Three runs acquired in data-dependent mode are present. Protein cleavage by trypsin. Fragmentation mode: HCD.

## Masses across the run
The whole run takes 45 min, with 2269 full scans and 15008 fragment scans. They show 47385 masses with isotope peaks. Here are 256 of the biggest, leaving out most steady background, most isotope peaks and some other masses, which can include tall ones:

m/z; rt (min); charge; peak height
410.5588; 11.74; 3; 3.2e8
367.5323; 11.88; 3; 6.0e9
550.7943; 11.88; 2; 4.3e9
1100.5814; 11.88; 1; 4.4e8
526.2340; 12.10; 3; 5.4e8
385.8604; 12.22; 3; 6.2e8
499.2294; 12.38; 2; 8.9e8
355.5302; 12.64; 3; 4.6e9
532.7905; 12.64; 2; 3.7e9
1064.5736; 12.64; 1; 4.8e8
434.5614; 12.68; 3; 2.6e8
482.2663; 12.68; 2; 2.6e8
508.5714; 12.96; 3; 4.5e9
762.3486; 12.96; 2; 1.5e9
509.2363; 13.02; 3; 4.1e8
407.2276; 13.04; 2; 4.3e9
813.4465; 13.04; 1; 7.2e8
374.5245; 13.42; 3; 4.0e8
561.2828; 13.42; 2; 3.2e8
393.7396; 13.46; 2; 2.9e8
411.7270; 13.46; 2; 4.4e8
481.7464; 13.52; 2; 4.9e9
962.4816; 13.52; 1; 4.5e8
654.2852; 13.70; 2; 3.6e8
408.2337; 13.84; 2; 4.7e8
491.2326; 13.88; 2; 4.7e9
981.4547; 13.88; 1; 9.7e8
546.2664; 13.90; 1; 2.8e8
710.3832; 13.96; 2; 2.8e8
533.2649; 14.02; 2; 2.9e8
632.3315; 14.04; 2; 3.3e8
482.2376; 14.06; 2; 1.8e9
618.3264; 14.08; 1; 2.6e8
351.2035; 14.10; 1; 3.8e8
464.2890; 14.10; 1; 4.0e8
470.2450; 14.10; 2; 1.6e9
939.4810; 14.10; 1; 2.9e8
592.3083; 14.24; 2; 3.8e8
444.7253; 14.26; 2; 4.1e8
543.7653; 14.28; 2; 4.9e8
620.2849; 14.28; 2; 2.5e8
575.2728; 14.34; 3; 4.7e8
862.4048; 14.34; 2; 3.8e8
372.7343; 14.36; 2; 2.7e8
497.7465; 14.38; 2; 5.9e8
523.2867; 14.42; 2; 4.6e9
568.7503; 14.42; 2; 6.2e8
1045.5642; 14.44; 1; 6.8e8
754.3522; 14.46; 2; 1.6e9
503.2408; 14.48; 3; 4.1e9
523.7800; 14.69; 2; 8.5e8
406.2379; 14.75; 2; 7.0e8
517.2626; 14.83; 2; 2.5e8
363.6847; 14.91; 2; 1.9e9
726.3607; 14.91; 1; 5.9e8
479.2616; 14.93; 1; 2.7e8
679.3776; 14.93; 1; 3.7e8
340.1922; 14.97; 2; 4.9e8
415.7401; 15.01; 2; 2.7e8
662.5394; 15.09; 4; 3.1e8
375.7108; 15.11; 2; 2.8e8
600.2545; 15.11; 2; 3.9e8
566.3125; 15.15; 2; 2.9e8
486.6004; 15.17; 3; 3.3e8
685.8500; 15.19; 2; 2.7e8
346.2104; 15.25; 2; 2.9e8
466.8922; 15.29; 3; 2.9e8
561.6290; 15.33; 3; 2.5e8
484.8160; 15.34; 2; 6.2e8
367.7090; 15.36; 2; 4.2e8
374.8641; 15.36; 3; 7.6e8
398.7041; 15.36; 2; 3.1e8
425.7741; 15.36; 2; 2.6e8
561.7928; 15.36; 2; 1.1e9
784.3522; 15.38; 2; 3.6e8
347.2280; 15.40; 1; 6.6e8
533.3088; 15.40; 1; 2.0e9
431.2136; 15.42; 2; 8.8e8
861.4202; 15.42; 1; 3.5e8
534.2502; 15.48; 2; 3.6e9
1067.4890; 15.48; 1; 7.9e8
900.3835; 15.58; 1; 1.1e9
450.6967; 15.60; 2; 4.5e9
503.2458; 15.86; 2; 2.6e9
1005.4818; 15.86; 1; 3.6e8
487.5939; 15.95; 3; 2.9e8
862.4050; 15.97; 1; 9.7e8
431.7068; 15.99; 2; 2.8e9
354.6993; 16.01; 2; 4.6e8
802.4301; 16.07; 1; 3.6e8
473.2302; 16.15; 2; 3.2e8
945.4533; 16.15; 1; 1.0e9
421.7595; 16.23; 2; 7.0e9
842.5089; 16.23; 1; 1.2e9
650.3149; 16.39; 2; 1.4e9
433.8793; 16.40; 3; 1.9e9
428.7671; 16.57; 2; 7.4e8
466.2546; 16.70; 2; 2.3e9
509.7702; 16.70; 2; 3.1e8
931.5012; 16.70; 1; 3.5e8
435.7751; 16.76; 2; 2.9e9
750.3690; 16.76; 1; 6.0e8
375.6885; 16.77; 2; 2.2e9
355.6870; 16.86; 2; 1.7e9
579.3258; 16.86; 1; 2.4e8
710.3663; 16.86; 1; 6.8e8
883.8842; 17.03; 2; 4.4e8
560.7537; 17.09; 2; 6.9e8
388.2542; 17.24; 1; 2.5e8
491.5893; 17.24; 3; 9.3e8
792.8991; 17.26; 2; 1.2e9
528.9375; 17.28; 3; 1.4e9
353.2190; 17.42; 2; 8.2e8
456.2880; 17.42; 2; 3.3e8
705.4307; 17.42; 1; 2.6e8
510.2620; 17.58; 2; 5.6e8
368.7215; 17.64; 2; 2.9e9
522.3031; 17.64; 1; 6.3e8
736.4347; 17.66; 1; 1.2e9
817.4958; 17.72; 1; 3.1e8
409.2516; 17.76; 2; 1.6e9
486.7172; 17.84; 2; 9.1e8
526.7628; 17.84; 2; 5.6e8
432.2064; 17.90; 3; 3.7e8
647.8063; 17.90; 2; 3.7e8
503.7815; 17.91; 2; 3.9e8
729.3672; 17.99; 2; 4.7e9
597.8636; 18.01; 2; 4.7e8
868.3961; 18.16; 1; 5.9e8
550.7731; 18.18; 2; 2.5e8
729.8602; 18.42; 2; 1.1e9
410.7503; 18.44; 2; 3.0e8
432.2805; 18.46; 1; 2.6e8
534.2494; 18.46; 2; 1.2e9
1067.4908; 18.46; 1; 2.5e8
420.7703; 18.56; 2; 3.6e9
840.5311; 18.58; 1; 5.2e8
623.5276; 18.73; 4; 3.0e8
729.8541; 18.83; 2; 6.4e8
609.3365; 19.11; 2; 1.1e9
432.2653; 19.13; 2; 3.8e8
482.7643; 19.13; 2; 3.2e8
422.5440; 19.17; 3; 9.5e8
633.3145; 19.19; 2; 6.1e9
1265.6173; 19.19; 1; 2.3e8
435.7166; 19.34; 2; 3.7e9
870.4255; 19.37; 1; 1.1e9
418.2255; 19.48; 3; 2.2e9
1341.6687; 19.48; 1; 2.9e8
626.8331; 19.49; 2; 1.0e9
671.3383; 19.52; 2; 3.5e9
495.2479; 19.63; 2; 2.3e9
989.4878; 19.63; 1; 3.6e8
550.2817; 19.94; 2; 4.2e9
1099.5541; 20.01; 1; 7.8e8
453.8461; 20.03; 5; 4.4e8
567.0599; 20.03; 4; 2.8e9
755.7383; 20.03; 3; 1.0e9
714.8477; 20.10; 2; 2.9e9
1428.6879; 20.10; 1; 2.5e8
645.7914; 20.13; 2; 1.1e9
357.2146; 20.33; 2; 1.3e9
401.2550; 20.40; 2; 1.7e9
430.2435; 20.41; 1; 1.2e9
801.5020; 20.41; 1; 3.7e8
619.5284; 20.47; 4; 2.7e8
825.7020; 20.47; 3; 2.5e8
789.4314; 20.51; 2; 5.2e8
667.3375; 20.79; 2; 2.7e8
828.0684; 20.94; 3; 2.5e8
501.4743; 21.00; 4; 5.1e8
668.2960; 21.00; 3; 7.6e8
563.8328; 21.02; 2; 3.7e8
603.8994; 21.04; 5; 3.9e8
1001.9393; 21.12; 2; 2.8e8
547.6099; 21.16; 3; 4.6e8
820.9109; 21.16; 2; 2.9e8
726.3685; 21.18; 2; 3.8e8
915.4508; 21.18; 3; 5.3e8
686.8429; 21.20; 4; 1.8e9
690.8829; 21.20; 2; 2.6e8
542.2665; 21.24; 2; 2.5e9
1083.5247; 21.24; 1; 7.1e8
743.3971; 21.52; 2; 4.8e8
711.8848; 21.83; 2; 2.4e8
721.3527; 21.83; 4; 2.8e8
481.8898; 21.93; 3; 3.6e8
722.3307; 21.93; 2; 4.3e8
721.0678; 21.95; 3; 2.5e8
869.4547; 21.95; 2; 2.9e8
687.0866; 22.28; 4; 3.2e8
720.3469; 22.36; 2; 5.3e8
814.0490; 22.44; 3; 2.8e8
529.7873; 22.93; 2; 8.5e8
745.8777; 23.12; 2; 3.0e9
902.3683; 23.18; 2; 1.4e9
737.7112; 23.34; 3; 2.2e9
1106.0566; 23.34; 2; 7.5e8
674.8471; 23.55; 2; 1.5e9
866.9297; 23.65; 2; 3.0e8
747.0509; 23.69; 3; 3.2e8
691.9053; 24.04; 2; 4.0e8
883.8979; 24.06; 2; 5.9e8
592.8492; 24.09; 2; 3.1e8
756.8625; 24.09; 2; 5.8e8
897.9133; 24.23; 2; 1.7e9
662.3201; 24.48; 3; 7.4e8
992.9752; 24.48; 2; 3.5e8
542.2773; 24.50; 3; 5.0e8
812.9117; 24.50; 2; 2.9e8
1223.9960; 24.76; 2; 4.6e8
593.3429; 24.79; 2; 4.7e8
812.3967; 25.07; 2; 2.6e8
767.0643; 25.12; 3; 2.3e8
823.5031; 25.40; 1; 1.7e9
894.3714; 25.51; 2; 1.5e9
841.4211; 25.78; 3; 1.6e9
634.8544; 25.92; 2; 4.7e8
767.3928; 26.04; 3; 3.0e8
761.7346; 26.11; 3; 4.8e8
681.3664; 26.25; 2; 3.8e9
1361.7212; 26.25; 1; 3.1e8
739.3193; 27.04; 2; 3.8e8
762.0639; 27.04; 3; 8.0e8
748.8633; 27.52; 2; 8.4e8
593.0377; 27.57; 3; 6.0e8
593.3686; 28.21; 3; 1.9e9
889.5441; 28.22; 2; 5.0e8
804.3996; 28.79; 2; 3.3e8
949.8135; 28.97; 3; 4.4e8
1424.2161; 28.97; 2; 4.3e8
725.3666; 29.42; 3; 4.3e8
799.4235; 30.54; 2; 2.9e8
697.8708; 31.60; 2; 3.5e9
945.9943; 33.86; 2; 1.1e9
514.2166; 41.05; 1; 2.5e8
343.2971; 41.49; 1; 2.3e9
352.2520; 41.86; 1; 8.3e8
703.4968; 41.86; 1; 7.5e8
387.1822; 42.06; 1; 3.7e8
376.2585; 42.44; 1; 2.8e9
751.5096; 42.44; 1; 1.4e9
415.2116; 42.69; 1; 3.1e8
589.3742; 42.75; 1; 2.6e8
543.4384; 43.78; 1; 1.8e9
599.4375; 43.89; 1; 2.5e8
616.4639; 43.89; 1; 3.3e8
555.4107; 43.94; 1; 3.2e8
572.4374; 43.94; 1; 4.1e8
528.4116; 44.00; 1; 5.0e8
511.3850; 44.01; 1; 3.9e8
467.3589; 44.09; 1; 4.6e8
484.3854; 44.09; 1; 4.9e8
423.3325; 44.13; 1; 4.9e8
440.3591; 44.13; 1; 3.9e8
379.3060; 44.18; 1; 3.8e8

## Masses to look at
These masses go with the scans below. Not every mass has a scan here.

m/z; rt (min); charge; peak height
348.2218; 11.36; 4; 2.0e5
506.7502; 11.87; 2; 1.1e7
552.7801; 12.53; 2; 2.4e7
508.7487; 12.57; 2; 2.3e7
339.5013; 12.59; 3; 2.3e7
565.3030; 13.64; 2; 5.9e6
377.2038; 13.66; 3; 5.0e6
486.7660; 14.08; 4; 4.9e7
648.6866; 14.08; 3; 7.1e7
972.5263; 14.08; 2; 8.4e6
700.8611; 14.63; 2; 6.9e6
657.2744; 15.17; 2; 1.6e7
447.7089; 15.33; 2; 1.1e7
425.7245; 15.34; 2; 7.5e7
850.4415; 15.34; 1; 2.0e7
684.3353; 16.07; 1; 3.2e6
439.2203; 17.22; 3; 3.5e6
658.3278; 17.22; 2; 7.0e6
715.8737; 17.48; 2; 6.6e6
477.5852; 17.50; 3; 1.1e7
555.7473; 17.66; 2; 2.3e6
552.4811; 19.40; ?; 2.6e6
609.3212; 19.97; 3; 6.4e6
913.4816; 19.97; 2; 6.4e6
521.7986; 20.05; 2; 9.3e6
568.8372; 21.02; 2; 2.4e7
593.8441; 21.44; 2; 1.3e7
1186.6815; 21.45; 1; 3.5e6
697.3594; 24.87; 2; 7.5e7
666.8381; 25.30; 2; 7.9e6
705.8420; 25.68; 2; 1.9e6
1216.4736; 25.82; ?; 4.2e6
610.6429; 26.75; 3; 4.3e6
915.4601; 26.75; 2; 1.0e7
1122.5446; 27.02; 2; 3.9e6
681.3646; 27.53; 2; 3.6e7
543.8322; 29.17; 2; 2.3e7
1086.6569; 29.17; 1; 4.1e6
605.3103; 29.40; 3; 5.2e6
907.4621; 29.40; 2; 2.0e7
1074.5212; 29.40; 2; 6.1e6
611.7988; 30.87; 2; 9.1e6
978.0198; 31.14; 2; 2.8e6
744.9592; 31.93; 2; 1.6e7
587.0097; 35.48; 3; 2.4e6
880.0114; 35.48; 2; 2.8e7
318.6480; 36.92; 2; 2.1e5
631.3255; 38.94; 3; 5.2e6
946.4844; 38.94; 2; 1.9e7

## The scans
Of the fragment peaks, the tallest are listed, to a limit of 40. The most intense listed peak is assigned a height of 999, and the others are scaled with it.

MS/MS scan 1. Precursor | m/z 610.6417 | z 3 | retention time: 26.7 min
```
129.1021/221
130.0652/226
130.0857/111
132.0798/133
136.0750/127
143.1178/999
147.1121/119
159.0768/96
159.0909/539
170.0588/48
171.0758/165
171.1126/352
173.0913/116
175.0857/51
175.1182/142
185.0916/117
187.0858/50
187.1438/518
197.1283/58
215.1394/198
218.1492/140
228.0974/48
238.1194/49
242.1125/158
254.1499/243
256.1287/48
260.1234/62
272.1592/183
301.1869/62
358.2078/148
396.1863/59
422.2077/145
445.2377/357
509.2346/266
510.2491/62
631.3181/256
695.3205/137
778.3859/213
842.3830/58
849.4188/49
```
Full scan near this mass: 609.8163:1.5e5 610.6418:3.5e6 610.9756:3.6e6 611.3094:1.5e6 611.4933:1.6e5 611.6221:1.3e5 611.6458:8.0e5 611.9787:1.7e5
Best match: GITITSAATTAFWSGM[+15.9949]AK
Reliability: good
Also possible: -
Peak identities:
129.1021  y1-H2O+
130.0857  y1-NH3+
143.1178  a2+
147.1121  y1+
159.0768  internal-SA
159.0909  immonium W
171.1126  b2+
173.0913  internal-AT
187.1438  internal-IT-CO
197.1283  internal-IT-H2O
215.1394  internal-IT
218.1492  y2+
242.1125  internal-TSA-H2O
254.1499  b3-H2O+
260.1234  internal-TSA
272.1592  b3+
301.1869  y3-CH4SO+
358.2078  y4-CH4SO+
422.2077  y4+
445.2377  y5-CH4SO+
509.2346  y5+
631.3181  y6-CH4SO+
695.3205  y6+
778.3859  y7-CH4SO+
842.3830  y7+
849.4188  y8-CH4SO+

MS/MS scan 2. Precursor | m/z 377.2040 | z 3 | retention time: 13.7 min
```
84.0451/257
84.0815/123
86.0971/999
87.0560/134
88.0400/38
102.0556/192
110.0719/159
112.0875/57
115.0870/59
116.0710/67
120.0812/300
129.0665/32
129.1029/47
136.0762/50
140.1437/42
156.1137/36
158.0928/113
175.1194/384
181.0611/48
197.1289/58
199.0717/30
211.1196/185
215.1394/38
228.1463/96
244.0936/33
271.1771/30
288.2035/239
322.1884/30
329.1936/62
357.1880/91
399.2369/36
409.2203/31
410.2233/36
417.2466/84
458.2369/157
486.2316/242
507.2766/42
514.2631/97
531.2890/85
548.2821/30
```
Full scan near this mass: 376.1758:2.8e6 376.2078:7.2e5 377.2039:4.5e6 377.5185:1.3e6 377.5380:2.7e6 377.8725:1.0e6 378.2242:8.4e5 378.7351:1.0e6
Best match: AREELNEIR
Reliability: firm
Also possible: -
Peak identities:
84.0451  immonium E-H2O
86.0971  immonium L/I
87.0560  immonium N
102.0556  immonium E
112.0875  immonium R-NH3
158.0928  y1-NH3+
175.1194  y1+
211.1196  b2-NH3+
228.1463  b2+
244.0936  internal-NE
271.1771  y2-NH3+
288.2035  y2+
329.1936  a3+
357.1880  b3+
399.2369  y3-H2O+
417.2466  y3+
458.2369  a4+
486.2316  b4+
514.2631  y4-NH3+
531.2890  y4+

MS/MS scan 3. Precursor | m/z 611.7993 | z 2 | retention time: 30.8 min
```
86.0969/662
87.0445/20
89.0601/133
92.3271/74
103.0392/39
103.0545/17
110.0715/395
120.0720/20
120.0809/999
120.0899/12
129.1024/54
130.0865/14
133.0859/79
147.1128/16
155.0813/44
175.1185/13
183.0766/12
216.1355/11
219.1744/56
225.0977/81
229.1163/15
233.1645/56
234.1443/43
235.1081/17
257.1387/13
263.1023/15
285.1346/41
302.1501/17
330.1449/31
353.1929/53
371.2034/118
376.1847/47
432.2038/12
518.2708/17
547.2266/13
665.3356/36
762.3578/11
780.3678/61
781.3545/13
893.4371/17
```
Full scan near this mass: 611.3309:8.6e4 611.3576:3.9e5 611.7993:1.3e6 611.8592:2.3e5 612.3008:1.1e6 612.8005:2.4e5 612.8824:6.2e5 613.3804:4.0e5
Best match: [-17.0265]-QAFLDFFHSK
Reliability: firm
Also possible: -
Peak identities:
86.0969  immonium L/I
110.0715  immonium H
120.0809  immonium F
129.1024  y1-H2O+
130.0865  y1-NH3+
147.1128  y1+
155.0813  a2+
183.0766  b2+
216.1355  y2-H2O+
225.0977  internal-HS
229.1163  internal-LD
234.1443  y2+
235.1081  internal-DF-CO
257.1387  internal-FH-CO
263.1023  internal-DF
285.1346  internal-FH
302.1501  a3+
330.1449  b3+
353.1929  y3-H2O+
371.2034  y3+
376.1847  internal-FLD
432.2038  internal-FFH
518.2708  y4+
547.2266  internal-DFFH
665.3356  y5+
762.3578  y6-H2O+
780.3678  y6+

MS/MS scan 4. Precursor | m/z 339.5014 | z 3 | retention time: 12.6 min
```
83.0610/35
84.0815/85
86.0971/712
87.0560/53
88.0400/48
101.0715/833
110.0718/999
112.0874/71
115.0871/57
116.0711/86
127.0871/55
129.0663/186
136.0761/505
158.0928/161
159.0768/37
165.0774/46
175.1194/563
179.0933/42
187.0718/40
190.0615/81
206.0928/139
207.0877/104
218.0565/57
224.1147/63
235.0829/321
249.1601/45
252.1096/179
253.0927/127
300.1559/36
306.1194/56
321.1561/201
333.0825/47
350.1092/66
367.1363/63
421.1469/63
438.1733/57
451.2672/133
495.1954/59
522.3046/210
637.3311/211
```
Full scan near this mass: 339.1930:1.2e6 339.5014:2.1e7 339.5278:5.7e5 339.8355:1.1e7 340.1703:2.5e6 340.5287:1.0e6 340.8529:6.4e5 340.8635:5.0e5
Best match: GANHDALYR
Reliability: firm
Also possible: -
Peak identities:
86.0971  immonium L/I
87.0560  immonium N
88.0400  immonium D
101.0715  a2+
110.0718  immonium H
112.0874  immonium R-NH3
129.0663  b2+
136.0761  immonium Y
158.0928  y1-NH3+
159.0768  internal-DA-CO
175.1194  y1+
187.0718  internal-DA
224.1147  internal-NH-CO
252.1096  internal-NH
253.0927  internal-HD
300.1559  internal-DAL
321.1561  y2-NH3+
367.1363  internal-NHD
438.1733  internal-ANHD
451.2672  y3+
495.1954  b5+
522.3046  y4+
637.3311  y5+

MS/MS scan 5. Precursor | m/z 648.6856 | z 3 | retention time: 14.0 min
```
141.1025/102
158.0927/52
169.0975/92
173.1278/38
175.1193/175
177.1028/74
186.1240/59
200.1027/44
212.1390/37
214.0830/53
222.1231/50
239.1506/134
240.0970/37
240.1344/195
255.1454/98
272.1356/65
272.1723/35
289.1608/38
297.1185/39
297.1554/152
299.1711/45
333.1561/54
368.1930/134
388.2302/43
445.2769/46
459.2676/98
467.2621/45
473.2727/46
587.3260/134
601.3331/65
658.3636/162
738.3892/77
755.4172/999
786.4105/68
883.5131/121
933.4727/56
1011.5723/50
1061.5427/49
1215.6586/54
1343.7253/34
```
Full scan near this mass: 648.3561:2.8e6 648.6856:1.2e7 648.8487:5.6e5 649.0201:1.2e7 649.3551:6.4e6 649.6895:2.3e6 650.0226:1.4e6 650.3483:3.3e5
Best match: KGSSLQQGFQKPAQAVNR
Reliability: firm
Also possible: -
Peak identities:
158.0927  y1-NH3+
169.0975  b2-NH3+
175.1193  y1+
186.1240  b2+
200.1027  internal-AQ
255.1454  b3-H2O+
272.1356  y2-NH3+
289.1608  y2+
297.1554  internal-PAQ
299.1711  internal-QAV
333.1561  internal-QGF
368.1930  internal-PAQA
388.2302  y3+
445.2769  a5+
459.2676  y4+
467.2621  internal-PAQAV
473.2727  b5+
587.3260  y5+
601.3331  b6+
658.3636  y6+
738.3892  y7-NH3+
755.4172  y7+
786.4105  b8+
883.5131  y8+
933.4727  b9+
1011.5723  y9+
1061.5427  b10+
1215.6586  y11+
1343.7253  y12+

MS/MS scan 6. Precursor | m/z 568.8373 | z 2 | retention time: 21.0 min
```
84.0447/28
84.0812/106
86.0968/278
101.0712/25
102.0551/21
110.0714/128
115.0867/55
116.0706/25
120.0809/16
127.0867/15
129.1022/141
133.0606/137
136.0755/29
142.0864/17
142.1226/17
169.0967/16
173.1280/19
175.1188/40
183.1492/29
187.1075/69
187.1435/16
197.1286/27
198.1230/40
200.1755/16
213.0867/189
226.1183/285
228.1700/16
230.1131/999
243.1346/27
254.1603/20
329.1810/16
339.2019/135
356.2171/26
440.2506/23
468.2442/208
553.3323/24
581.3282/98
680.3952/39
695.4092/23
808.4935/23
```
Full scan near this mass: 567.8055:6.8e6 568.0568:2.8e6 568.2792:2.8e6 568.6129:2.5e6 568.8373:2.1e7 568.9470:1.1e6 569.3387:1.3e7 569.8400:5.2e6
Best match: unassigned

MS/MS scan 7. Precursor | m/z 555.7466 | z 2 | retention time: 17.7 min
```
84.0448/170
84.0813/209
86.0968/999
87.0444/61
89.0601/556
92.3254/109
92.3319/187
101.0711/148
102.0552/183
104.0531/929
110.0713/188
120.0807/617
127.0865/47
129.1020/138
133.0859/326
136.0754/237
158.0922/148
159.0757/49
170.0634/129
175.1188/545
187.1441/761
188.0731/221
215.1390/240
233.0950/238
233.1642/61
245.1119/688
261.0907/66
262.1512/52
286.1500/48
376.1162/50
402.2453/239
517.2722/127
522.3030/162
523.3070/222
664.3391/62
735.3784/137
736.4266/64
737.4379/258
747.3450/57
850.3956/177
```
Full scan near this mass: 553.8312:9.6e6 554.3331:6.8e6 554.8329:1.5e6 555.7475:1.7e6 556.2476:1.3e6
Best match: MEDAFDVQR
Reliability: firm
Also possible: -
Peak identities:
84.0448  immonium E-H2O
101.0711  immonium Q
102.0552  immonium E
104.0531  immonium M
120.0807  immonium F
158.0922  y1-NH3+
175.1188  y1+
233.0950  a2+
261.0907  b2+
286.1500  y2-NH3+
376.1162  b3+
402.2453  y3+
517.2722  y4+
664.3391  y5+
735.3784  y6+
850.3956  y7+

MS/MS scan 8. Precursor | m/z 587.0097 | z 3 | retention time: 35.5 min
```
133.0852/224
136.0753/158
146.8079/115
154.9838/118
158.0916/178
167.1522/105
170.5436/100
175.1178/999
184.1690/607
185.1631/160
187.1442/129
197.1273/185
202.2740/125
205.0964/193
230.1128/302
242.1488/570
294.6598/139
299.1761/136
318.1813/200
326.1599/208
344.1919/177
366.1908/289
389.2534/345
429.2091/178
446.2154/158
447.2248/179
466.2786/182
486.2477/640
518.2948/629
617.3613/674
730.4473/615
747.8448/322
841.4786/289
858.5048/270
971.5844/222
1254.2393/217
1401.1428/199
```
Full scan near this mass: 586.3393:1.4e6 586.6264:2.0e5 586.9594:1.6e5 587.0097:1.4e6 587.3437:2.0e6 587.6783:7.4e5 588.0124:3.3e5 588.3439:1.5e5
Best match: FGLAATQVLQLVETLR
Reliability: firm
Also possible: -
Peak identities:
158.0916  y1-NH3+
175.1178  y1+
205.0964  b2+
230.1128  internal-TQ
242.1488  internal-LQ
318.1813  b3+
389.2534  y3+
518.2948  y4+
617.3613  y5+
730.4473  y6+
841.4786  y7-NH3+
858.5048  y7+
971.5844  y8+

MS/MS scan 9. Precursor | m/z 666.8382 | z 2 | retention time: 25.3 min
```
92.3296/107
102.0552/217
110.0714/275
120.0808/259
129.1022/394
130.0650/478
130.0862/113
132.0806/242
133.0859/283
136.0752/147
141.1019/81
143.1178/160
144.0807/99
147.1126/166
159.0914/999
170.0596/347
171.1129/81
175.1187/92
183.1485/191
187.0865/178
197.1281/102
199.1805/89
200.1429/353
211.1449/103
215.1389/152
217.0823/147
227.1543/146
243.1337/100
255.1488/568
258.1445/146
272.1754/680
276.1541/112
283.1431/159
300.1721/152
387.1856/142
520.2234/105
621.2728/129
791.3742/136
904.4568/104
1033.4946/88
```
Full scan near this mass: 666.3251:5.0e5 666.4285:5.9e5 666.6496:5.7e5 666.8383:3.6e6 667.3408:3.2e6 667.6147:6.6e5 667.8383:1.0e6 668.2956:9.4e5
Best match: WLELGLTDEEK
Reliability: firm
Also possible: -
Peak identities:
102.0552  immonium E
129.1022  y1-H2O+
130.0862  y1-NH3+
147.1126  y1+
159.0914  immonium W
258.1445  y2-H2O+
272.1754  a2+
276.1541  y2+
300.1721  b2+
387.1856  y3-H2O+
520.2234  y4+
621.2728  y5+
791.3742  y7+
904.4568  y8+
1033.4946  y9+

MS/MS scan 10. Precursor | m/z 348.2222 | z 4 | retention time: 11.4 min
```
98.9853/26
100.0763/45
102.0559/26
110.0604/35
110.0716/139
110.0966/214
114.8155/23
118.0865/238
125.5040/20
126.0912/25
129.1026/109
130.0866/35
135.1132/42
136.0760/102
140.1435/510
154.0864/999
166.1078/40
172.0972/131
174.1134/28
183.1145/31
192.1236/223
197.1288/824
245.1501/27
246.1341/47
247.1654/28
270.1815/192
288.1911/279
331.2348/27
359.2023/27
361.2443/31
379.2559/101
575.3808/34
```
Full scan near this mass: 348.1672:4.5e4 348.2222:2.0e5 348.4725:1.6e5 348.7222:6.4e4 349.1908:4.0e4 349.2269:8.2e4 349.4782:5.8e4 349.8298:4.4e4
Best match: no peptide assigned

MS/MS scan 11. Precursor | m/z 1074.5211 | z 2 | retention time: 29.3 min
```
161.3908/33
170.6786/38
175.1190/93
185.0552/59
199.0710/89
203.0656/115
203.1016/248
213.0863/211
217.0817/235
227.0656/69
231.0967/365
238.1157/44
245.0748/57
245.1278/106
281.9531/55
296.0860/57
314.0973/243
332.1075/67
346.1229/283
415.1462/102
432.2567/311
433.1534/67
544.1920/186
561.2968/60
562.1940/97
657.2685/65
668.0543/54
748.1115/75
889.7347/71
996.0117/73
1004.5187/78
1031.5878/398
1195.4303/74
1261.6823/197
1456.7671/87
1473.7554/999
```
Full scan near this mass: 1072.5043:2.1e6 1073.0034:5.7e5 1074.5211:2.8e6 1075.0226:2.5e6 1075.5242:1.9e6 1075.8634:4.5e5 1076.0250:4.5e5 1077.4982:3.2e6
Best match: TEDSEIPDTEPFILEGLSR
Reliability: firm
Also possible: -
Peak identities:
175.1190  y1+
185.0552  internal-DS-H2O
199.0710  internal-SE-H2O
203.0656  internal-DS
203.1016  a2+
213.0863  b2-H2O+
217.0817  internal-SE
227.0656  internal-ED-H2O
231.0967  b2+
245.0748  internal-ED
245.1278  y2-NH3+
314.0973  internal-EDS-H2O
332.1075  internal-EDS
346.1229  b3+
415.1462  b4-H2O+
432.2567  y4+
433.1534  b4+
544.1920  b5-H2O+
561.2968  y5+
562.1940  b5+
657.2685  b6-H2O+
1031.5878  y9+
1261.6823  y11+
1473.7554  y13+

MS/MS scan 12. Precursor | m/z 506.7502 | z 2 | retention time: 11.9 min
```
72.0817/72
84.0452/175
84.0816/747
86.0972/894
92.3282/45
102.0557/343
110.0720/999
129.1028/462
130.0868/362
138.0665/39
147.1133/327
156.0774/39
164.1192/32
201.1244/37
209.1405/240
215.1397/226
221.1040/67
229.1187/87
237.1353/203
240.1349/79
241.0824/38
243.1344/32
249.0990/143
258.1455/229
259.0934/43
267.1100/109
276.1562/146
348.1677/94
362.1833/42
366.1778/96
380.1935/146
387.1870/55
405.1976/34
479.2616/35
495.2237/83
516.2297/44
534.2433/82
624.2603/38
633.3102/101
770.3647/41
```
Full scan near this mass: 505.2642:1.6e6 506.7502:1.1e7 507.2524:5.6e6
Best match: LEHVEEEK
Reliability: firm
Also possible: -
Peak identities:
72.0817  immonium V
84.0452  immonium E-H2O
84.0816  immonium K-NH3
86.0972  immonium L/I
102.0557  immonium E
110.0720  immonium H
129.1028  y1-H2O+
130.0868  y1-NH3+
147.1133  y1+
201.1244  internal-VE-CO
209.1405  internal-HV-CO
215.1397  a2+
229.1187  internal-VE
237.1353  internal-HV
240.1349  b4++
241.0824  internal-EE-H2O
243.1344  b2+
249.0990  internal-EH-H2O
258.1455  y2-H2O+
259.0934  internal-EE
267.1100  internal-EH
276.1562  y2+
348.1677  internal-EHV-H2O
362.1833  b3-H2O+
366.1778  internal-EHV
380.1935  b3+
387.1870  y3-H2O+
405.1976  y3+
479.2616  b4+
495.2237  internal-EHVE
516.2297  y4-H2O+
534.2433  y4+
633.3102  y5+
770.3647  y6+

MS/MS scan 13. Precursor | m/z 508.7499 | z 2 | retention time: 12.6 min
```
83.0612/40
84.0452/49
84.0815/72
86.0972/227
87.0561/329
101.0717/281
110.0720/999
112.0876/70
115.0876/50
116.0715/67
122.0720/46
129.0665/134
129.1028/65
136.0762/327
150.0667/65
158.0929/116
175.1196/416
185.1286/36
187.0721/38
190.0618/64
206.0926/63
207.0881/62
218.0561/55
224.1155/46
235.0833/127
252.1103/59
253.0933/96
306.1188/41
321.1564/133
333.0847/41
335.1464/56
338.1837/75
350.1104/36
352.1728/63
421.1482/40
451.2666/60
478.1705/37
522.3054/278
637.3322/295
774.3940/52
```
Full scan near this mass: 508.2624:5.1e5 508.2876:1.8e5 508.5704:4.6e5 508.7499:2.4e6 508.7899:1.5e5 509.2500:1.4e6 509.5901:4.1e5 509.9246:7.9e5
Same neutral mass as scan 4, in a different charge state and at about the same time. The peaks in common include scan 4's b2+, y1+, y3+, y4+ and y5+.
Best match: GANHDALYR
Reliability: firm
Also possible: -
Peak identities:
86.0972  immonium L/I
87.0561  immonium N
101.0717  a2+
110.0720  immonium H
112.0876  immonium R-NH3
129.0665  b2+
136.0762  immonium Y
158.0929  y1-NH3+
175.1196  y1+
185.1286  internal-AL
187.0721  internal-DA
224.1155  internal-NH-CO
252.1103  internal-NH
253.0933  internal-HD
321.1564  y2-NH3+
338.1837  y2+
451.2666  y3+
478.1705  b5-NH3+
522.3054  y4+
637.3322  y5+
774.3940  y6+

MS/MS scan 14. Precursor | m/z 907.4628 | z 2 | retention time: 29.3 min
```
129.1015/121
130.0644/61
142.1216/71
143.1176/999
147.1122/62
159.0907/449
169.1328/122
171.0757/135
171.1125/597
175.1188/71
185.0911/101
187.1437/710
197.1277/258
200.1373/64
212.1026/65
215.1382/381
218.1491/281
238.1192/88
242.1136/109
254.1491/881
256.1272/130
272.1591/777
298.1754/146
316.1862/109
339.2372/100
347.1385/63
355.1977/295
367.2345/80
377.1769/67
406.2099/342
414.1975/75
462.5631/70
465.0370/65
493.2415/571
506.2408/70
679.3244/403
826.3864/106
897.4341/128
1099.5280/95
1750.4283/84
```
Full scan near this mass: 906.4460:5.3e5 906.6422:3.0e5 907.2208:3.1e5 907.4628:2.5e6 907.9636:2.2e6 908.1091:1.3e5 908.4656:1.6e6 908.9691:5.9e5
Against scan 1, this peptide measures about 15.99 Da lighter. Recurring here: scan 1's b2+, b3+, y1+ and y2+. Shifted by that mass: scan 1's y4+ to 406.2099, y5+ to 493.2415, y6+ to 679.3244, y7+ to 826.3864.
Best match: GITITSAATTAFWSGMAK
Reliability: firm
Also possible: -
Peak identities:
129.1015  y1-H2O+
143.1176  a2+
147.1122  y1+
159.0907  immonium W
171.1125  b2+
187.1437  internal-IT-CO
197.1277  internal-IT-H2O
200.1373  y2-H2O+
215.1382  internal-IT
218.1491  y2+
254.1491  b3-H2O+
272.1591  b3+
298.1754  internal-TIT-H2O
316.1862  internal-TIT
347.1385  internal-SGMA
367.2345  b4-H2O+
406.2099  y4+
493.2415  y5+
506.2408  internal-TAFW
679.3244  y6+
826.3864  y7+
897.4341  y8+
1099.5280  y10+

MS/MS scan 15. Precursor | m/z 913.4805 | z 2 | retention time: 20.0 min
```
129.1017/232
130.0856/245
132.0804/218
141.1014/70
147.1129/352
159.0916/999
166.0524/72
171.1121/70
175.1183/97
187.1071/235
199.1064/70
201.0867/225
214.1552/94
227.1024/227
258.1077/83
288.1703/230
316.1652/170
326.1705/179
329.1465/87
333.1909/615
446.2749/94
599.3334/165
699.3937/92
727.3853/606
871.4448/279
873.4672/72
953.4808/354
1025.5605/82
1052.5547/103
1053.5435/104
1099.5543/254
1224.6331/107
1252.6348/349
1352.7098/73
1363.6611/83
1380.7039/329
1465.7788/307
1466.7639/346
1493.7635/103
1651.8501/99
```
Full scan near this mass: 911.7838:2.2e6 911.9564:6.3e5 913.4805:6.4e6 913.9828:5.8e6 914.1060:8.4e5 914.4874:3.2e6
Best match: RLNSQQPEVAEQLWK
Reliability: firm
Also possible: -
Peak identities:
129.1017  y1-H2O+
130.0856  y1-NH3+
147.1129  y1+
159.0916  immonium W
171.1121  internal-VA
199.1064  internal-PE-CO
201.0867  internal-AE
227.1024  internal-PE
258.1077  internal-EQ
316.1652  y2-NH3+
326.1705  internal-PEV
329.1465  internal-AEQ
333.1909  y2+
446.2749  y3+
599.3334  b5+
699.3937  a6+
727.3853  b6+
873.4672  y7+
953.4808  b8+
1052.5547  b9+
1224.6331  a11+
1252.6348  b11+
1363.6611  b12-NH3+
1380.7039  b12+
1465.7788  a13+
1493.7635  b13+
1651.8501  y14-H2O+

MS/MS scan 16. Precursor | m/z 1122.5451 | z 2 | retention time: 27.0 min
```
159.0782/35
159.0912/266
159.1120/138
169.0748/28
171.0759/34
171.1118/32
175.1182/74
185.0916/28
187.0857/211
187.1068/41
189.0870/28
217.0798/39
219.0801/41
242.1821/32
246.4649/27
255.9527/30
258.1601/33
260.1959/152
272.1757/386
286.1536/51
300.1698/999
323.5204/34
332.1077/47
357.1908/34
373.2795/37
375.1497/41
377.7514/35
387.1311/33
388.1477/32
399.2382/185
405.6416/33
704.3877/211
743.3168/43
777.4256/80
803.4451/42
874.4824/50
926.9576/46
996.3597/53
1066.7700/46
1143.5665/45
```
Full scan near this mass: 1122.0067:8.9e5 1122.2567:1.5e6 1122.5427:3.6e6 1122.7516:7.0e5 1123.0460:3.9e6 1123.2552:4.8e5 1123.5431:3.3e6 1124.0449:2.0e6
Best match: LWVASTDYTGEM[+15.9949]AVSDEILK
Reliability: good
Also possible: -
Peak identities:
159.0912  immonium W
159.1120  internal-VS-CO
171.0759  internal-ST-H2O
171.1118  internal-VA
187.1068  internal-VS
189.0870  internal-ST
217.0798  internal-TD
219.0801  internal-M[+15.9949]A
258.1601  internal-WV-CO
260.1959  y2+
272.1757  a2+
286.1536  internal-WV
300.1698  b2+
332.1077  internal-SDE
357.1908  internal-WVA
373.2795  y3+
375.1497  internal-ASTD
399.2382  b3+
704.3877  y6+
803.4451  y7+
874.4824  y8+

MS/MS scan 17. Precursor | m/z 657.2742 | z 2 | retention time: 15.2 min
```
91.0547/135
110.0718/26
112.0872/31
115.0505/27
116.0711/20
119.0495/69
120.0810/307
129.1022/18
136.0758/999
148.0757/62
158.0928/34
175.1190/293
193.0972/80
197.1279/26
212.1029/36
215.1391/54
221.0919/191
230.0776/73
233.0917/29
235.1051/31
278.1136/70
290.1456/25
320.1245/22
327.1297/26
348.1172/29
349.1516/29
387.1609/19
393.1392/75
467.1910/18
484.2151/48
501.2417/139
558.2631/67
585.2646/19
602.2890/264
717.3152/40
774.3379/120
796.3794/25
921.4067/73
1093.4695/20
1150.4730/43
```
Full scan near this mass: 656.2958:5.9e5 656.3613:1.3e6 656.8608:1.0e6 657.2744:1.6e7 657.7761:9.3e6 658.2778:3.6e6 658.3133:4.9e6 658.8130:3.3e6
Best match: YGGDFGDTPNDR
Reliability: firm
Also possible: -
Peak identities:
112.0872  immonium R-NH3
115.0505  internal-GG
120.0810  immonium F
136.0758  immonium Y
158.0928  y1-NH3+
175.1190  y1+
193.0972  a2+
212.1029  internal-PN
221.0919  b2+
230.0776  internal-ND
278.1136  b3+
290.1456  y2+
320.1245  internal-GDF
327.1297  internal-PND
387.1609  y3-NH3+
393.1392  b4+
484.2151  y4-NH3+
501.2417  y4+
585.2646  y5-NH3+
602.2890  y5+
717.3152  y6+
774.3379  y7+
921.4067  y8+
1150.4730  y11+

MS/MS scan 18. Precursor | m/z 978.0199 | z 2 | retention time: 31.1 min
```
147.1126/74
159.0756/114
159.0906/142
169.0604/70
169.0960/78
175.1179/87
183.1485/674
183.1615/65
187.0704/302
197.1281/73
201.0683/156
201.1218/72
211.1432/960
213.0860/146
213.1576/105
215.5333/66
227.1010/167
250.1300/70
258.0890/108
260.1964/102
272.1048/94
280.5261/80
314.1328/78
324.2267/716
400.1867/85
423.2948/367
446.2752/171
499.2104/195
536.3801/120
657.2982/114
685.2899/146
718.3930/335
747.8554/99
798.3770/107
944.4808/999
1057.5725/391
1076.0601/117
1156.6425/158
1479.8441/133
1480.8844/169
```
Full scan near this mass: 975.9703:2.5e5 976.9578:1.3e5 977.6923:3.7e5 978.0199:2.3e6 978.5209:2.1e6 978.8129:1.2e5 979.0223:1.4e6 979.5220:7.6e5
Best match: EGMSAPLLVLPESGGAWLK
Reliability: firm
Also possible: -
Peak identities:
147.1126  y1+
159.0756  a2+
159.0906  immonium W
169.0604  b2-H2O+
187.0704  b2+
260.1964  y2+
314.1328  internal-PES
324.2267  internal-PLL
423.2948  internal-PLLV
446.2752  y3+
499.2104  internal-PESGGA
536.3801  internal-PLLVL
718.3930  y7+
944.4808  y9+
1057.5725  y10+
1156.6425  y11+
1479.8441  y14+

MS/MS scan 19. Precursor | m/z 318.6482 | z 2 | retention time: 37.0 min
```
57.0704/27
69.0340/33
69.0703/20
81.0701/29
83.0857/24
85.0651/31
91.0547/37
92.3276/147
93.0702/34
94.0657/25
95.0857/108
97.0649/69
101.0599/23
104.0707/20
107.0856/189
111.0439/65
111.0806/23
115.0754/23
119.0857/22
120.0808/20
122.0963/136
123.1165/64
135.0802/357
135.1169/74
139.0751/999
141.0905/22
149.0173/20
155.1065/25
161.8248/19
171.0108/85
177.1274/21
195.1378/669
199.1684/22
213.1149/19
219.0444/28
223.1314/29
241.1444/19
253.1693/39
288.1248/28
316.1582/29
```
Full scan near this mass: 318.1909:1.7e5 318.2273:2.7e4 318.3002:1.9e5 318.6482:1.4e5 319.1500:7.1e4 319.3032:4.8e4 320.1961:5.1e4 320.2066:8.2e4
Best match: none found

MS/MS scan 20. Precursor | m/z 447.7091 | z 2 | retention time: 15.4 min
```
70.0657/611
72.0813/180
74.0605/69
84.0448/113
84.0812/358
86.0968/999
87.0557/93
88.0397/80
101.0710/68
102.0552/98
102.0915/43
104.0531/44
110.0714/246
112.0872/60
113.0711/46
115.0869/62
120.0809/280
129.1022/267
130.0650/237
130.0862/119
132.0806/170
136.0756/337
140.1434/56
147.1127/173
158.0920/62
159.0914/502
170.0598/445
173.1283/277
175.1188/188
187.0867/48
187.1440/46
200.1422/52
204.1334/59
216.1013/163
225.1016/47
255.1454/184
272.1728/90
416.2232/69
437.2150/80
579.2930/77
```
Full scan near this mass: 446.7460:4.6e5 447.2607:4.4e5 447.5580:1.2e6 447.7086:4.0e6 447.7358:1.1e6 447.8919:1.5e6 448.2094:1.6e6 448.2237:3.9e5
Best match: WEYGSPR
Reliability: firm
Also possible: -
Peak identities:
70.0657  immonium P
84.0448  immonium E-H2O
102.0552  immonium E
112.0872  immonium R-NH3
136.0756  immonium Y
158.0920  y1-NH3+
159.0914  immonium W
175.1188  y1+
255.1454  y2-NH3+
272.1728  y2+
416.2232  y4+
579.2930  y5+

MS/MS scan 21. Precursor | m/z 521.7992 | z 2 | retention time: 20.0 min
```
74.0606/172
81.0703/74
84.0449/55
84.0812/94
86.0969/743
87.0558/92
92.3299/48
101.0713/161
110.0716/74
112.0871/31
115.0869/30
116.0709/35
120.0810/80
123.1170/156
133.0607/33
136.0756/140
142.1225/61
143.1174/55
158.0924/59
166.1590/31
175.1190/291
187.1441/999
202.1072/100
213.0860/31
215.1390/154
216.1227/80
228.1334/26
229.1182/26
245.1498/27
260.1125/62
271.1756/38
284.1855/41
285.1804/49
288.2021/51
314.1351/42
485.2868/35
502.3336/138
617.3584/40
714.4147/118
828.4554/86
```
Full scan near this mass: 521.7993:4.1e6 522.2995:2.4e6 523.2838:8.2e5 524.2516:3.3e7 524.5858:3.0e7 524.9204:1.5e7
Best match: TINPDTLIR
Reliability: firm
Also possible: -
Peak identities:
74.0606  a1+
86.0969  immonium L/I
87.0558  immonium N
112.0871  immonium R-NH3
158.0924  y1-NH3+
175.1190  y1+
187.1441  a2+
213.0860  internal-PD
215.1390  b2+
228.1334  internal-IN
271.1756  y2-NH3+
288.2021  y2+
314.1351  internal-PDT
502.3336  y4+
617.3584  y5+
714.4147  y6+
828.4554  y7+

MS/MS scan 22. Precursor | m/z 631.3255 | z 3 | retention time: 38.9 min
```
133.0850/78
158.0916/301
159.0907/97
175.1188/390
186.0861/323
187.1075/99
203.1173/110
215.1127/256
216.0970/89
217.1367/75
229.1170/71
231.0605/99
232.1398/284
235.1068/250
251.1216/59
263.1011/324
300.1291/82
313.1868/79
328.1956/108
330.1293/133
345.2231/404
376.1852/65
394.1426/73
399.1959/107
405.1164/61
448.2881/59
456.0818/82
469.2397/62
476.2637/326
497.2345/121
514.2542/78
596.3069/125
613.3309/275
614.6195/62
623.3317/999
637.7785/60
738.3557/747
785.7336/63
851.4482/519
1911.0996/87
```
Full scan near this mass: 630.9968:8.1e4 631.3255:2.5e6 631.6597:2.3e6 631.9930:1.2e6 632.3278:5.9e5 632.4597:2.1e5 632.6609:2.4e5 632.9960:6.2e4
Best match: LTNANVVDDVIDFMLGR
Reliability: firm
Also possible: -
Peak identities:
158.0916  y1-NH3+
175.1188  y1+
186.0861  internal-NA
215.1127  y2-NH3+
216.0970  internal-TN
229.1170  internal-ID
231.0605  internal-DD
232.1398  y2+
235.1068  internal-DF-CO
263.1011  internal-DF
300.1291  internal-NAN
313.1868  internal-NVV
328.1956  y3-NH3+
330.1293  internal-VDD
345.2231  y3+
376.1852  internal-IDF
394.1426  internal-DFM
399.1959  internal-NANV
476.2637  y4+
497.2345  b5-NH3+
514.2542  b5+
596.3069  b6-NH3+
613.3309  b6+
623.3317  y5+
738.3557  y6+
851.4482  y7+

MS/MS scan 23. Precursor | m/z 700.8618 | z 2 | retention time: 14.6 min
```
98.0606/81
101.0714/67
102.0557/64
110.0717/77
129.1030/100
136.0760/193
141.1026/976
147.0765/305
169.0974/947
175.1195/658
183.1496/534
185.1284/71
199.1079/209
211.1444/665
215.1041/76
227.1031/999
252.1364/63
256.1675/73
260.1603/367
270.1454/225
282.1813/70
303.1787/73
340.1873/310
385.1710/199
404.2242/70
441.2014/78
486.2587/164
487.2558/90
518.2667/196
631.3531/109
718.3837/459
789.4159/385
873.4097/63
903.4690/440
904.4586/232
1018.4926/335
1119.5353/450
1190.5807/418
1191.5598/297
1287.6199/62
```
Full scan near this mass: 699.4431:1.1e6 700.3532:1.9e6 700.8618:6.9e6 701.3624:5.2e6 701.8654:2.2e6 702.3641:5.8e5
Best match: LPATDNASLNTQR
Reliability: firm
Also possible: -
Peak identities:
101.0714  immonium Q
141.1026  internal-PA-CO
169.0974  internal-PA
175.1195  y1+
183.1496  a2+
211.1444  b2+
252.1364  internal-PAT-H2O
270.1454  internal-PAT
282.1813  b3+
303.1787  y2+
385.1710  internal-PATD
404.2242  y3+
518.2667  y4+
631.3531  y5+
718.3837  y6+
789.4159  y7+
903.4690  y8+
1018.4926  y9+
1119.5353  y10+
1190.5807  y11+
1287.6199  y12+

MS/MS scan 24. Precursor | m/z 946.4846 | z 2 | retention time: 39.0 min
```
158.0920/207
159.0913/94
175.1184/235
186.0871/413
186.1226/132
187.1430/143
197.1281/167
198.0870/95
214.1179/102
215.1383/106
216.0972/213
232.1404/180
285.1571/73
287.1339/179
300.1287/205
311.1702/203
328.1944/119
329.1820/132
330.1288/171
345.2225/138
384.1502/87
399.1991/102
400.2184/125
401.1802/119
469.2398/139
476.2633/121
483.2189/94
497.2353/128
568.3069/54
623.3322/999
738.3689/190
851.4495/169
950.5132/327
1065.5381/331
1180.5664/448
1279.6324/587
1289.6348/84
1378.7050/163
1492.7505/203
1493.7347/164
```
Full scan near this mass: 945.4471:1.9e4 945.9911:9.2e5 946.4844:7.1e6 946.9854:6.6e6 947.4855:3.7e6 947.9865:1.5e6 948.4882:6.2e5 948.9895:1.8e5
Same neutral mass as scan 22, at another charge and at about the same time. Recurring here: scan 22's y1+, y2+, y3+, y4+, y5+ and y7+.
Best match: LTNANVVDDVIDFMLGR
Reliability: firm
Also possible: -
Peak identities:
158.0920  y1-NH3+
175.1184  y1+
186.0871  internal-NA
186.1226  internal-NV-CO
187.1430  a2+
197.1281  b2-H2O+
198.0870  internal-TN-H2O
214.1179  internal-NV
215.1383  b2+
216.0972  internal-TN
232.1404  y2+
285.1571  internal-ANV
287.1339  internal-TNA
300.1287  internal-NAN
311.1702  b3-H2O+
328.1944  y3-NH3+
329.1820  b3+
330.1288  internal-VDD
345.2225  y3+
399.1991  internal-NANV
400.2184  b4+
401.1802  internal-TNAN
476.2633  y4+
497.2353  b5-NH3+
623.3322  y5+
851.4495  y7+
950.5132  y8+
1065.5381  y9+
1180.5664  y10+
1279.6324  y11+
1378.7050  y12+
1492.7505  y13+

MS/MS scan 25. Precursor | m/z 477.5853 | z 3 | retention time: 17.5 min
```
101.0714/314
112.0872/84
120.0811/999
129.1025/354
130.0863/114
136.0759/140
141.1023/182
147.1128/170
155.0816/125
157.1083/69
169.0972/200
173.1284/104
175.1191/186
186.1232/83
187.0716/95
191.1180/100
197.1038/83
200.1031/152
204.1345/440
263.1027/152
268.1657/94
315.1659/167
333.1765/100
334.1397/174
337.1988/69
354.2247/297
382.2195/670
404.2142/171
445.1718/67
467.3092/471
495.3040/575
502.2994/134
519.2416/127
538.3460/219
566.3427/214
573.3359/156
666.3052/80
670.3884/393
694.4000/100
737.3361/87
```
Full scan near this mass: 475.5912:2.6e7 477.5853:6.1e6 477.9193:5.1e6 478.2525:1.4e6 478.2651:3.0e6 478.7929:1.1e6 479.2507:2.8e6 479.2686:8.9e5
Best match: RGPAIAQAFDAEGK
Reliability: firm
Also possible: -
Peak identities:
101.0714  immonium Q
112.0872  immonium R-NH3
120.0811  immonium F
129.1025  y1-H2O+
130.0863  y1-NH3+
141.1023  internal-PA-CO
147.1128  y1+
155.0816  internal-GP
169.0972  internal-PA
186.1232  y2-H2O+
187.0716  internal-DA
197.1038  b2-NH3+
200.1031  internal-AQ
204.1345  y2+
263.1027  internal-FD
315.1659  y3-H2O+
333.1765  y3+
334.1397  internal-AFD
354.2247  a4+
382.2195  b4+
404.2142  y4+
467.3092  a5+
495.3040  b5+
519.2416  y5+
538.3460  a6+
566.3427  b6+
666.3052  y6+
694.4000  b7+

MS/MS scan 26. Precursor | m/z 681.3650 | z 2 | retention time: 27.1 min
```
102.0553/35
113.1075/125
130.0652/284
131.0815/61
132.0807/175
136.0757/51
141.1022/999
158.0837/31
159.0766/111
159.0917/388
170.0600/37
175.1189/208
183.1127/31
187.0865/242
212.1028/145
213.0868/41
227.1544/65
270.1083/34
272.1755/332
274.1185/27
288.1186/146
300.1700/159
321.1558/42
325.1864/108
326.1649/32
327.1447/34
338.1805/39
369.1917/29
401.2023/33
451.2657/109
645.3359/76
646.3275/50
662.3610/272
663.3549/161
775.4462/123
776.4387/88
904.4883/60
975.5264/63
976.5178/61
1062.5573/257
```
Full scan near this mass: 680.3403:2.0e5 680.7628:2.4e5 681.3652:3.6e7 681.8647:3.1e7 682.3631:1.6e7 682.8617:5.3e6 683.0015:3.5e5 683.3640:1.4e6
Best match: LWSAEIPNIYR
Reliability: tentative
Also possible: LWSAEIPNLYR (tentative)
Peak identities (best match):
102.0553  immonium E
131.0815  internal-SA-CO
136.0757  immonium Y
159.0766  internal-SA
159.0917  immonium W
175.1189  y1+
212.1028  internal-PN
270.1083  internal-SAE-H2O
272.1755  a2+
274.1185  internal-WS
288.1186  internal-SAE
300.1700  b2+
321.1558  y2-NH3+
325.1864  internal-IPN
338.1805  y2+
369.1917  b3-H2O+
401.2023  internal-SAEI
451.2657  y3+
645.3359  y5-NH3+
662.3610  y5+
775.4462  y6+
904.4883  y7+
975.5264  y8+
1062.5573  y9+

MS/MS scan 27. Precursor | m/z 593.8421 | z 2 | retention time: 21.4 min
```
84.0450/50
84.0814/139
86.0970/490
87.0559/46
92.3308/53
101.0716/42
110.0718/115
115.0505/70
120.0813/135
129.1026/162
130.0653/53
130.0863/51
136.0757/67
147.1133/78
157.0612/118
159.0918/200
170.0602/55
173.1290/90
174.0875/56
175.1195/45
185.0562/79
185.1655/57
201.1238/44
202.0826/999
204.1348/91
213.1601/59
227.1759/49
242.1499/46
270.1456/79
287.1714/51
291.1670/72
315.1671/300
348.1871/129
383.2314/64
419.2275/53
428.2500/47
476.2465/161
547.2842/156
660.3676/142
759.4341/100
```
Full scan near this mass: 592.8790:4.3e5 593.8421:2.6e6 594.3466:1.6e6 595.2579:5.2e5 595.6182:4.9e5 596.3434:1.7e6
Best match: SNLLVLAGAGSGK
Reliability: firm
Also possible: -
Peak identities:
84.0814  immonium K-NH3
86.0970  immonium L/I
87.0559  immonium N
129.1026  y1-H2O+
130.0863  y1-NH3+
147.1133  y1+
174.0875  a2+
185.0562  b2-NH3+
185.1655  internal-LV-CO
202.0826  b2+
204.1348  y2+
213.1601  internal-LV
227.1759  internal-LL
242.1499  internal-LAG
287.1714  a3+
291.1670  y3+
315.1671  b3+
348.1871  y4+
419.2275  y5+
428.2500  b4+
476.2465  y6+
547.2842  y7+
660.3676  y8+
759.4341  y9+

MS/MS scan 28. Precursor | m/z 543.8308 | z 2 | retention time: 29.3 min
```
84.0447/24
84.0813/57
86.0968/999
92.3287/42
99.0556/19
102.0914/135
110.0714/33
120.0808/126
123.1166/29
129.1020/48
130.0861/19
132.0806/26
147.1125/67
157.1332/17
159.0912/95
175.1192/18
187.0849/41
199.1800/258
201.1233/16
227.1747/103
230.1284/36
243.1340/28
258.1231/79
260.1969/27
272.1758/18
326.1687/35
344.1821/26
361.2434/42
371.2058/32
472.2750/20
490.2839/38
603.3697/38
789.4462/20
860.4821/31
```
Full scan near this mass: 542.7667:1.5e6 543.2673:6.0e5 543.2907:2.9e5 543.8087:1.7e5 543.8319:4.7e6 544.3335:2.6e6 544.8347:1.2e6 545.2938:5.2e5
Best match: LLAWLETLK
Reliability: firm
Also possible: -
Peak identities:
84.0447  immonium E-H2O
84.0813  immonium K-NH3
86.0968  immonium L/I
129.1020  y1-H2O+
130.0861  y1-NH3+
147.1125  y1+
159.0912  immonium W
199.1800  a2+
227.1747  b2+
230.1284  internal-AW-CO
243.1340  internal-LE
258.1231  internal-AW
260.1969  y2+
326.1687  internal-LET-H2O
344.1821  internal-LET
361.2434  y3+
371.2058  internal-LAW
472.2750  y4-H2O+
490.2839  y4+
603.3697  y5+
789.4462  y6+
860.4821  y7+

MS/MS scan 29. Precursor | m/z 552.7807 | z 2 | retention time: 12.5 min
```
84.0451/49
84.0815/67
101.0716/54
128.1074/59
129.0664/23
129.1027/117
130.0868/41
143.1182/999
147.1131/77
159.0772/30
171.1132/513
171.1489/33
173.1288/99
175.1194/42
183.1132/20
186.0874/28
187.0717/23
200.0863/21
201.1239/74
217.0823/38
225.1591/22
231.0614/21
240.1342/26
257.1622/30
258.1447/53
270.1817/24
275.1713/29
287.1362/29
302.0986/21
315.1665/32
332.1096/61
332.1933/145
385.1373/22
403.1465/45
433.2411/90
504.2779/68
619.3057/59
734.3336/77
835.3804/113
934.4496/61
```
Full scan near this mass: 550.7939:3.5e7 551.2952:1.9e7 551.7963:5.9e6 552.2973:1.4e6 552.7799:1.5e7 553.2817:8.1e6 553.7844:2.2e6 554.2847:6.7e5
Best match: LGEVSDTDIR
Reliability: fair
Also possible: LGVESDTDIR (speculative)
Peak identities (best match):
84.0451  immonium E-H2O
143.1182  a2+
159.0772  internal-GE-CO
171.1132  b2+
175.1194  y1+
187.0717  internal-GE
217.0823  internal-DT
332.1096  internal-DTD
504.2779  y4+
619.3057  y5+
934.4496  y8+

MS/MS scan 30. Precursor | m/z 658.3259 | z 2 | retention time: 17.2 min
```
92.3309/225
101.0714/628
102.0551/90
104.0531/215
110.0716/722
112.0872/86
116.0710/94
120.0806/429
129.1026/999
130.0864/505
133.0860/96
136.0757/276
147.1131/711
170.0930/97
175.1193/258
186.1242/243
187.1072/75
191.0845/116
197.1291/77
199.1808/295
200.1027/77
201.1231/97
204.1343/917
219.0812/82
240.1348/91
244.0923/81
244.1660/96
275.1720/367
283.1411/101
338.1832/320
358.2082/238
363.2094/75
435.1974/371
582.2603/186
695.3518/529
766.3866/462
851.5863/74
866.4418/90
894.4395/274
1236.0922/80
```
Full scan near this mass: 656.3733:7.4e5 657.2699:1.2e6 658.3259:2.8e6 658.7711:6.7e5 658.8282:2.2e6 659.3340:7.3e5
Best match: RYDFLAQM[+15.9949]AGK
Reliability: firm
Also possible: -
Peak identities:
101.0714  immonium Q
104.0531  immonium M
112.0872  immonium R-NH3
120.0806  immonium F
129.1026  y1-H2O+
130.0864  y1-NH3+
136.0757  immonium Y
147.1131  y1+
186.1242  y2-H2O+
187.1072  y2-NH3+
191.0845  internal-M[+15.9949]A-CO
200.1027  internal-AQ
204.1343  y2+
219.0812  internal-M[+15.9949]A
275.1720  y3+
358.2082  y4-CH4SO+
435.1974  b3+
582.2603  b4+
695.3518  b5+
766.3866  b6+
894.4395  b7+

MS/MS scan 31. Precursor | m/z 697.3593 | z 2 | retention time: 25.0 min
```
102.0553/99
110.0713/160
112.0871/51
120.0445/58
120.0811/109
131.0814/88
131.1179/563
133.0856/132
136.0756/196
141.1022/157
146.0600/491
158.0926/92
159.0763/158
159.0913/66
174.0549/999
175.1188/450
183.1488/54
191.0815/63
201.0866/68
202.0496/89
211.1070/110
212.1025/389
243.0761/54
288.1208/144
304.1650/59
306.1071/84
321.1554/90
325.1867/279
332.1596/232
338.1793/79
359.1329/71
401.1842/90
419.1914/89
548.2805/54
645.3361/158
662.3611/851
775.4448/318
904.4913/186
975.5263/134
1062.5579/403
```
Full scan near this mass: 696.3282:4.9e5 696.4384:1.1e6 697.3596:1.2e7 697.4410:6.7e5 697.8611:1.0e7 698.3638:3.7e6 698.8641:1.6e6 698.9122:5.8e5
Best match: LW[+31.9898]SAEIPNIYR
Reliability: tentative
Also possible: LW[+31.9898]SAEIPNLYR (tentative)
Peak identities (best match):
102.0553  immonium E
112.0871  immonium R-NH3
131.0814  internal-SA-CO
136.0756  immonium Y
158.0926  y1-NH3+
159.0763  internal-SA
159.0913  immonium W
175.1188  y1+
201.0866  internal-AE
212.1025  internal-PN
288.1208  internal-SAE
304.1650  a2+
306.1071  internal-W[+31.9898]S
321.1554  y2-NH3+
325.1867  internal-IPN
332.1596  b2+
338.1793  y2+
401.1842  b3-H2O+
419.1914  b3+
548.2805  y4-NH3+
645.3361  y5-NH3+
662.3611  y5+
775.4448  y6+
904.4913  y7+
975.5263  y8+
1062.5579  y9+

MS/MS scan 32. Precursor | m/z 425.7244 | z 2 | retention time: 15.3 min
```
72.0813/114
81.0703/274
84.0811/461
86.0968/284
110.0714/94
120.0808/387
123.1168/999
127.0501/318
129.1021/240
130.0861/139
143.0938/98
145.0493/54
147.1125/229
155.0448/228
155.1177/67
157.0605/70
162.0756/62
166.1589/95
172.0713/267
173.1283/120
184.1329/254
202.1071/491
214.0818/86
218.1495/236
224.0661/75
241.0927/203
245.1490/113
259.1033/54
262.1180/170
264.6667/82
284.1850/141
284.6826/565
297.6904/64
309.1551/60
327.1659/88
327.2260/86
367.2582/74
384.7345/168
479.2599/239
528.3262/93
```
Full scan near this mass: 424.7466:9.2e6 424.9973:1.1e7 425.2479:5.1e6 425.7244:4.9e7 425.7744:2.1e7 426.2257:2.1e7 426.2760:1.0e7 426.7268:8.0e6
Best match: GNSLGGFAK
Reliability: firm
Also possible: -
Peak identities:
84.0811  immonium K-NH3
86.0968  immonium L/I
120.0808  immonium F
129.1021  y1-H2O+
130.0861  y1-NH3+
147.1125  y1+
155.0448  b2-NH3+
172.0713  b2+
218.1495  y2+
241.0927  b3-H2O+
259.1033  b3+
262.1180  internal-GGF
479.2599  y5+

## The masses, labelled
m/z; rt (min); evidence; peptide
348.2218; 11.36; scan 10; not assigned
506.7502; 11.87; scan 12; LEHVEEEK
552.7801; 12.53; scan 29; LGEVSDTDIR (uncertain)
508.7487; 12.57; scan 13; GANHDALYR
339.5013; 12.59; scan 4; GANHDALYR
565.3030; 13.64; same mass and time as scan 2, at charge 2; AREELNEIR
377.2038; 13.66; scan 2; AREELNEIR
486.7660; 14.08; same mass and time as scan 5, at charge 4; KGSSLQQGFQKPAQAVNR
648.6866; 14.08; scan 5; KGSSLQQGFQKPAQAVNR
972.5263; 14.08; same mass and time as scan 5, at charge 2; KGSSLQQGFQKPAQAVNR
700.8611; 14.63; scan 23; LPATDNASLNTQR
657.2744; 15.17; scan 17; YGGDFGDTPNDR
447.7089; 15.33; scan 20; WEYGSPR
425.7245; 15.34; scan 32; GNSLGGFAK
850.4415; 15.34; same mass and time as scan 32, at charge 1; GNSLGGFAK
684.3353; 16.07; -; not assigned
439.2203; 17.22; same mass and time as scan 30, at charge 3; RYDFLAQM[+15.9949]AGK
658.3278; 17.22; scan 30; RYDFLAQM[+15.9949]AGK
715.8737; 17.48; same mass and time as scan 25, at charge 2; RGPAIAQAFDAEGK
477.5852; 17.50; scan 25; RGPAIAQAFDAEGK
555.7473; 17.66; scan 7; MEDAFDVQR
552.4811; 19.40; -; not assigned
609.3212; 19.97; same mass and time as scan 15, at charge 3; RLNSQQPEVAEQLWK
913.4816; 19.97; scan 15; RLNSQQPEVAEQLWK
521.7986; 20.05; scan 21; TINPDTLIR
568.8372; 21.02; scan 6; not assigned
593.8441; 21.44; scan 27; SNLLVLAGAGSGK
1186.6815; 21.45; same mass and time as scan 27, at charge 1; SNLLVLAGAGSGK
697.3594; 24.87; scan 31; LW[+31.9898]SAEIPNIYR (I or L uncertain)
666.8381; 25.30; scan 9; WLELGLTDEEK
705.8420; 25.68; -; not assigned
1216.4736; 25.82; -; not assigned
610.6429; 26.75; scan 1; GITITSAATTAFWSGM[+15.9949]AK
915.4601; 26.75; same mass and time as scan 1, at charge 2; GITITSAATTAFWSGM[+15.9949]AK
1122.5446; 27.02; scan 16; LWVASTDYTGEM[+15.9949]AVSDEILK
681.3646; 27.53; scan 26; LWSAEIPNIYR (I or L uncertain)
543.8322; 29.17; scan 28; LLAWLETLK
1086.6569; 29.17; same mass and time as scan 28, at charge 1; LLAWLETLK
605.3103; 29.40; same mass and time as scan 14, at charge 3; GITITSAATTAFWSGMAK
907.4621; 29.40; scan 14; GITITSAATTAFWSGMAK
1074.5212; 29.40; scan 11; TEDSEIPDTEPFILEGLSR
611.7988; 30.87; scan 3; [-17.0265]-QAFLDFFHSK
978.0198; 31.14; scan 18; EGMSAPLLVLPESGGAWLK
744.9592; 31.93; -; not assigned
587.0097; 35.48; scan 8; FGLAATQVLQLVETLR
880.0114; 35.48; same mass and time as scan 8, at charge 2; FGLAATQVLQLVETLR
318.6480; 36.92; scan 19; not assigned
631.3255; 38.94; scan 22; LTNANVVDDVIDFMLGR
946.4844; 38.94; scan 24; LTNANVVDDVIDFMLGR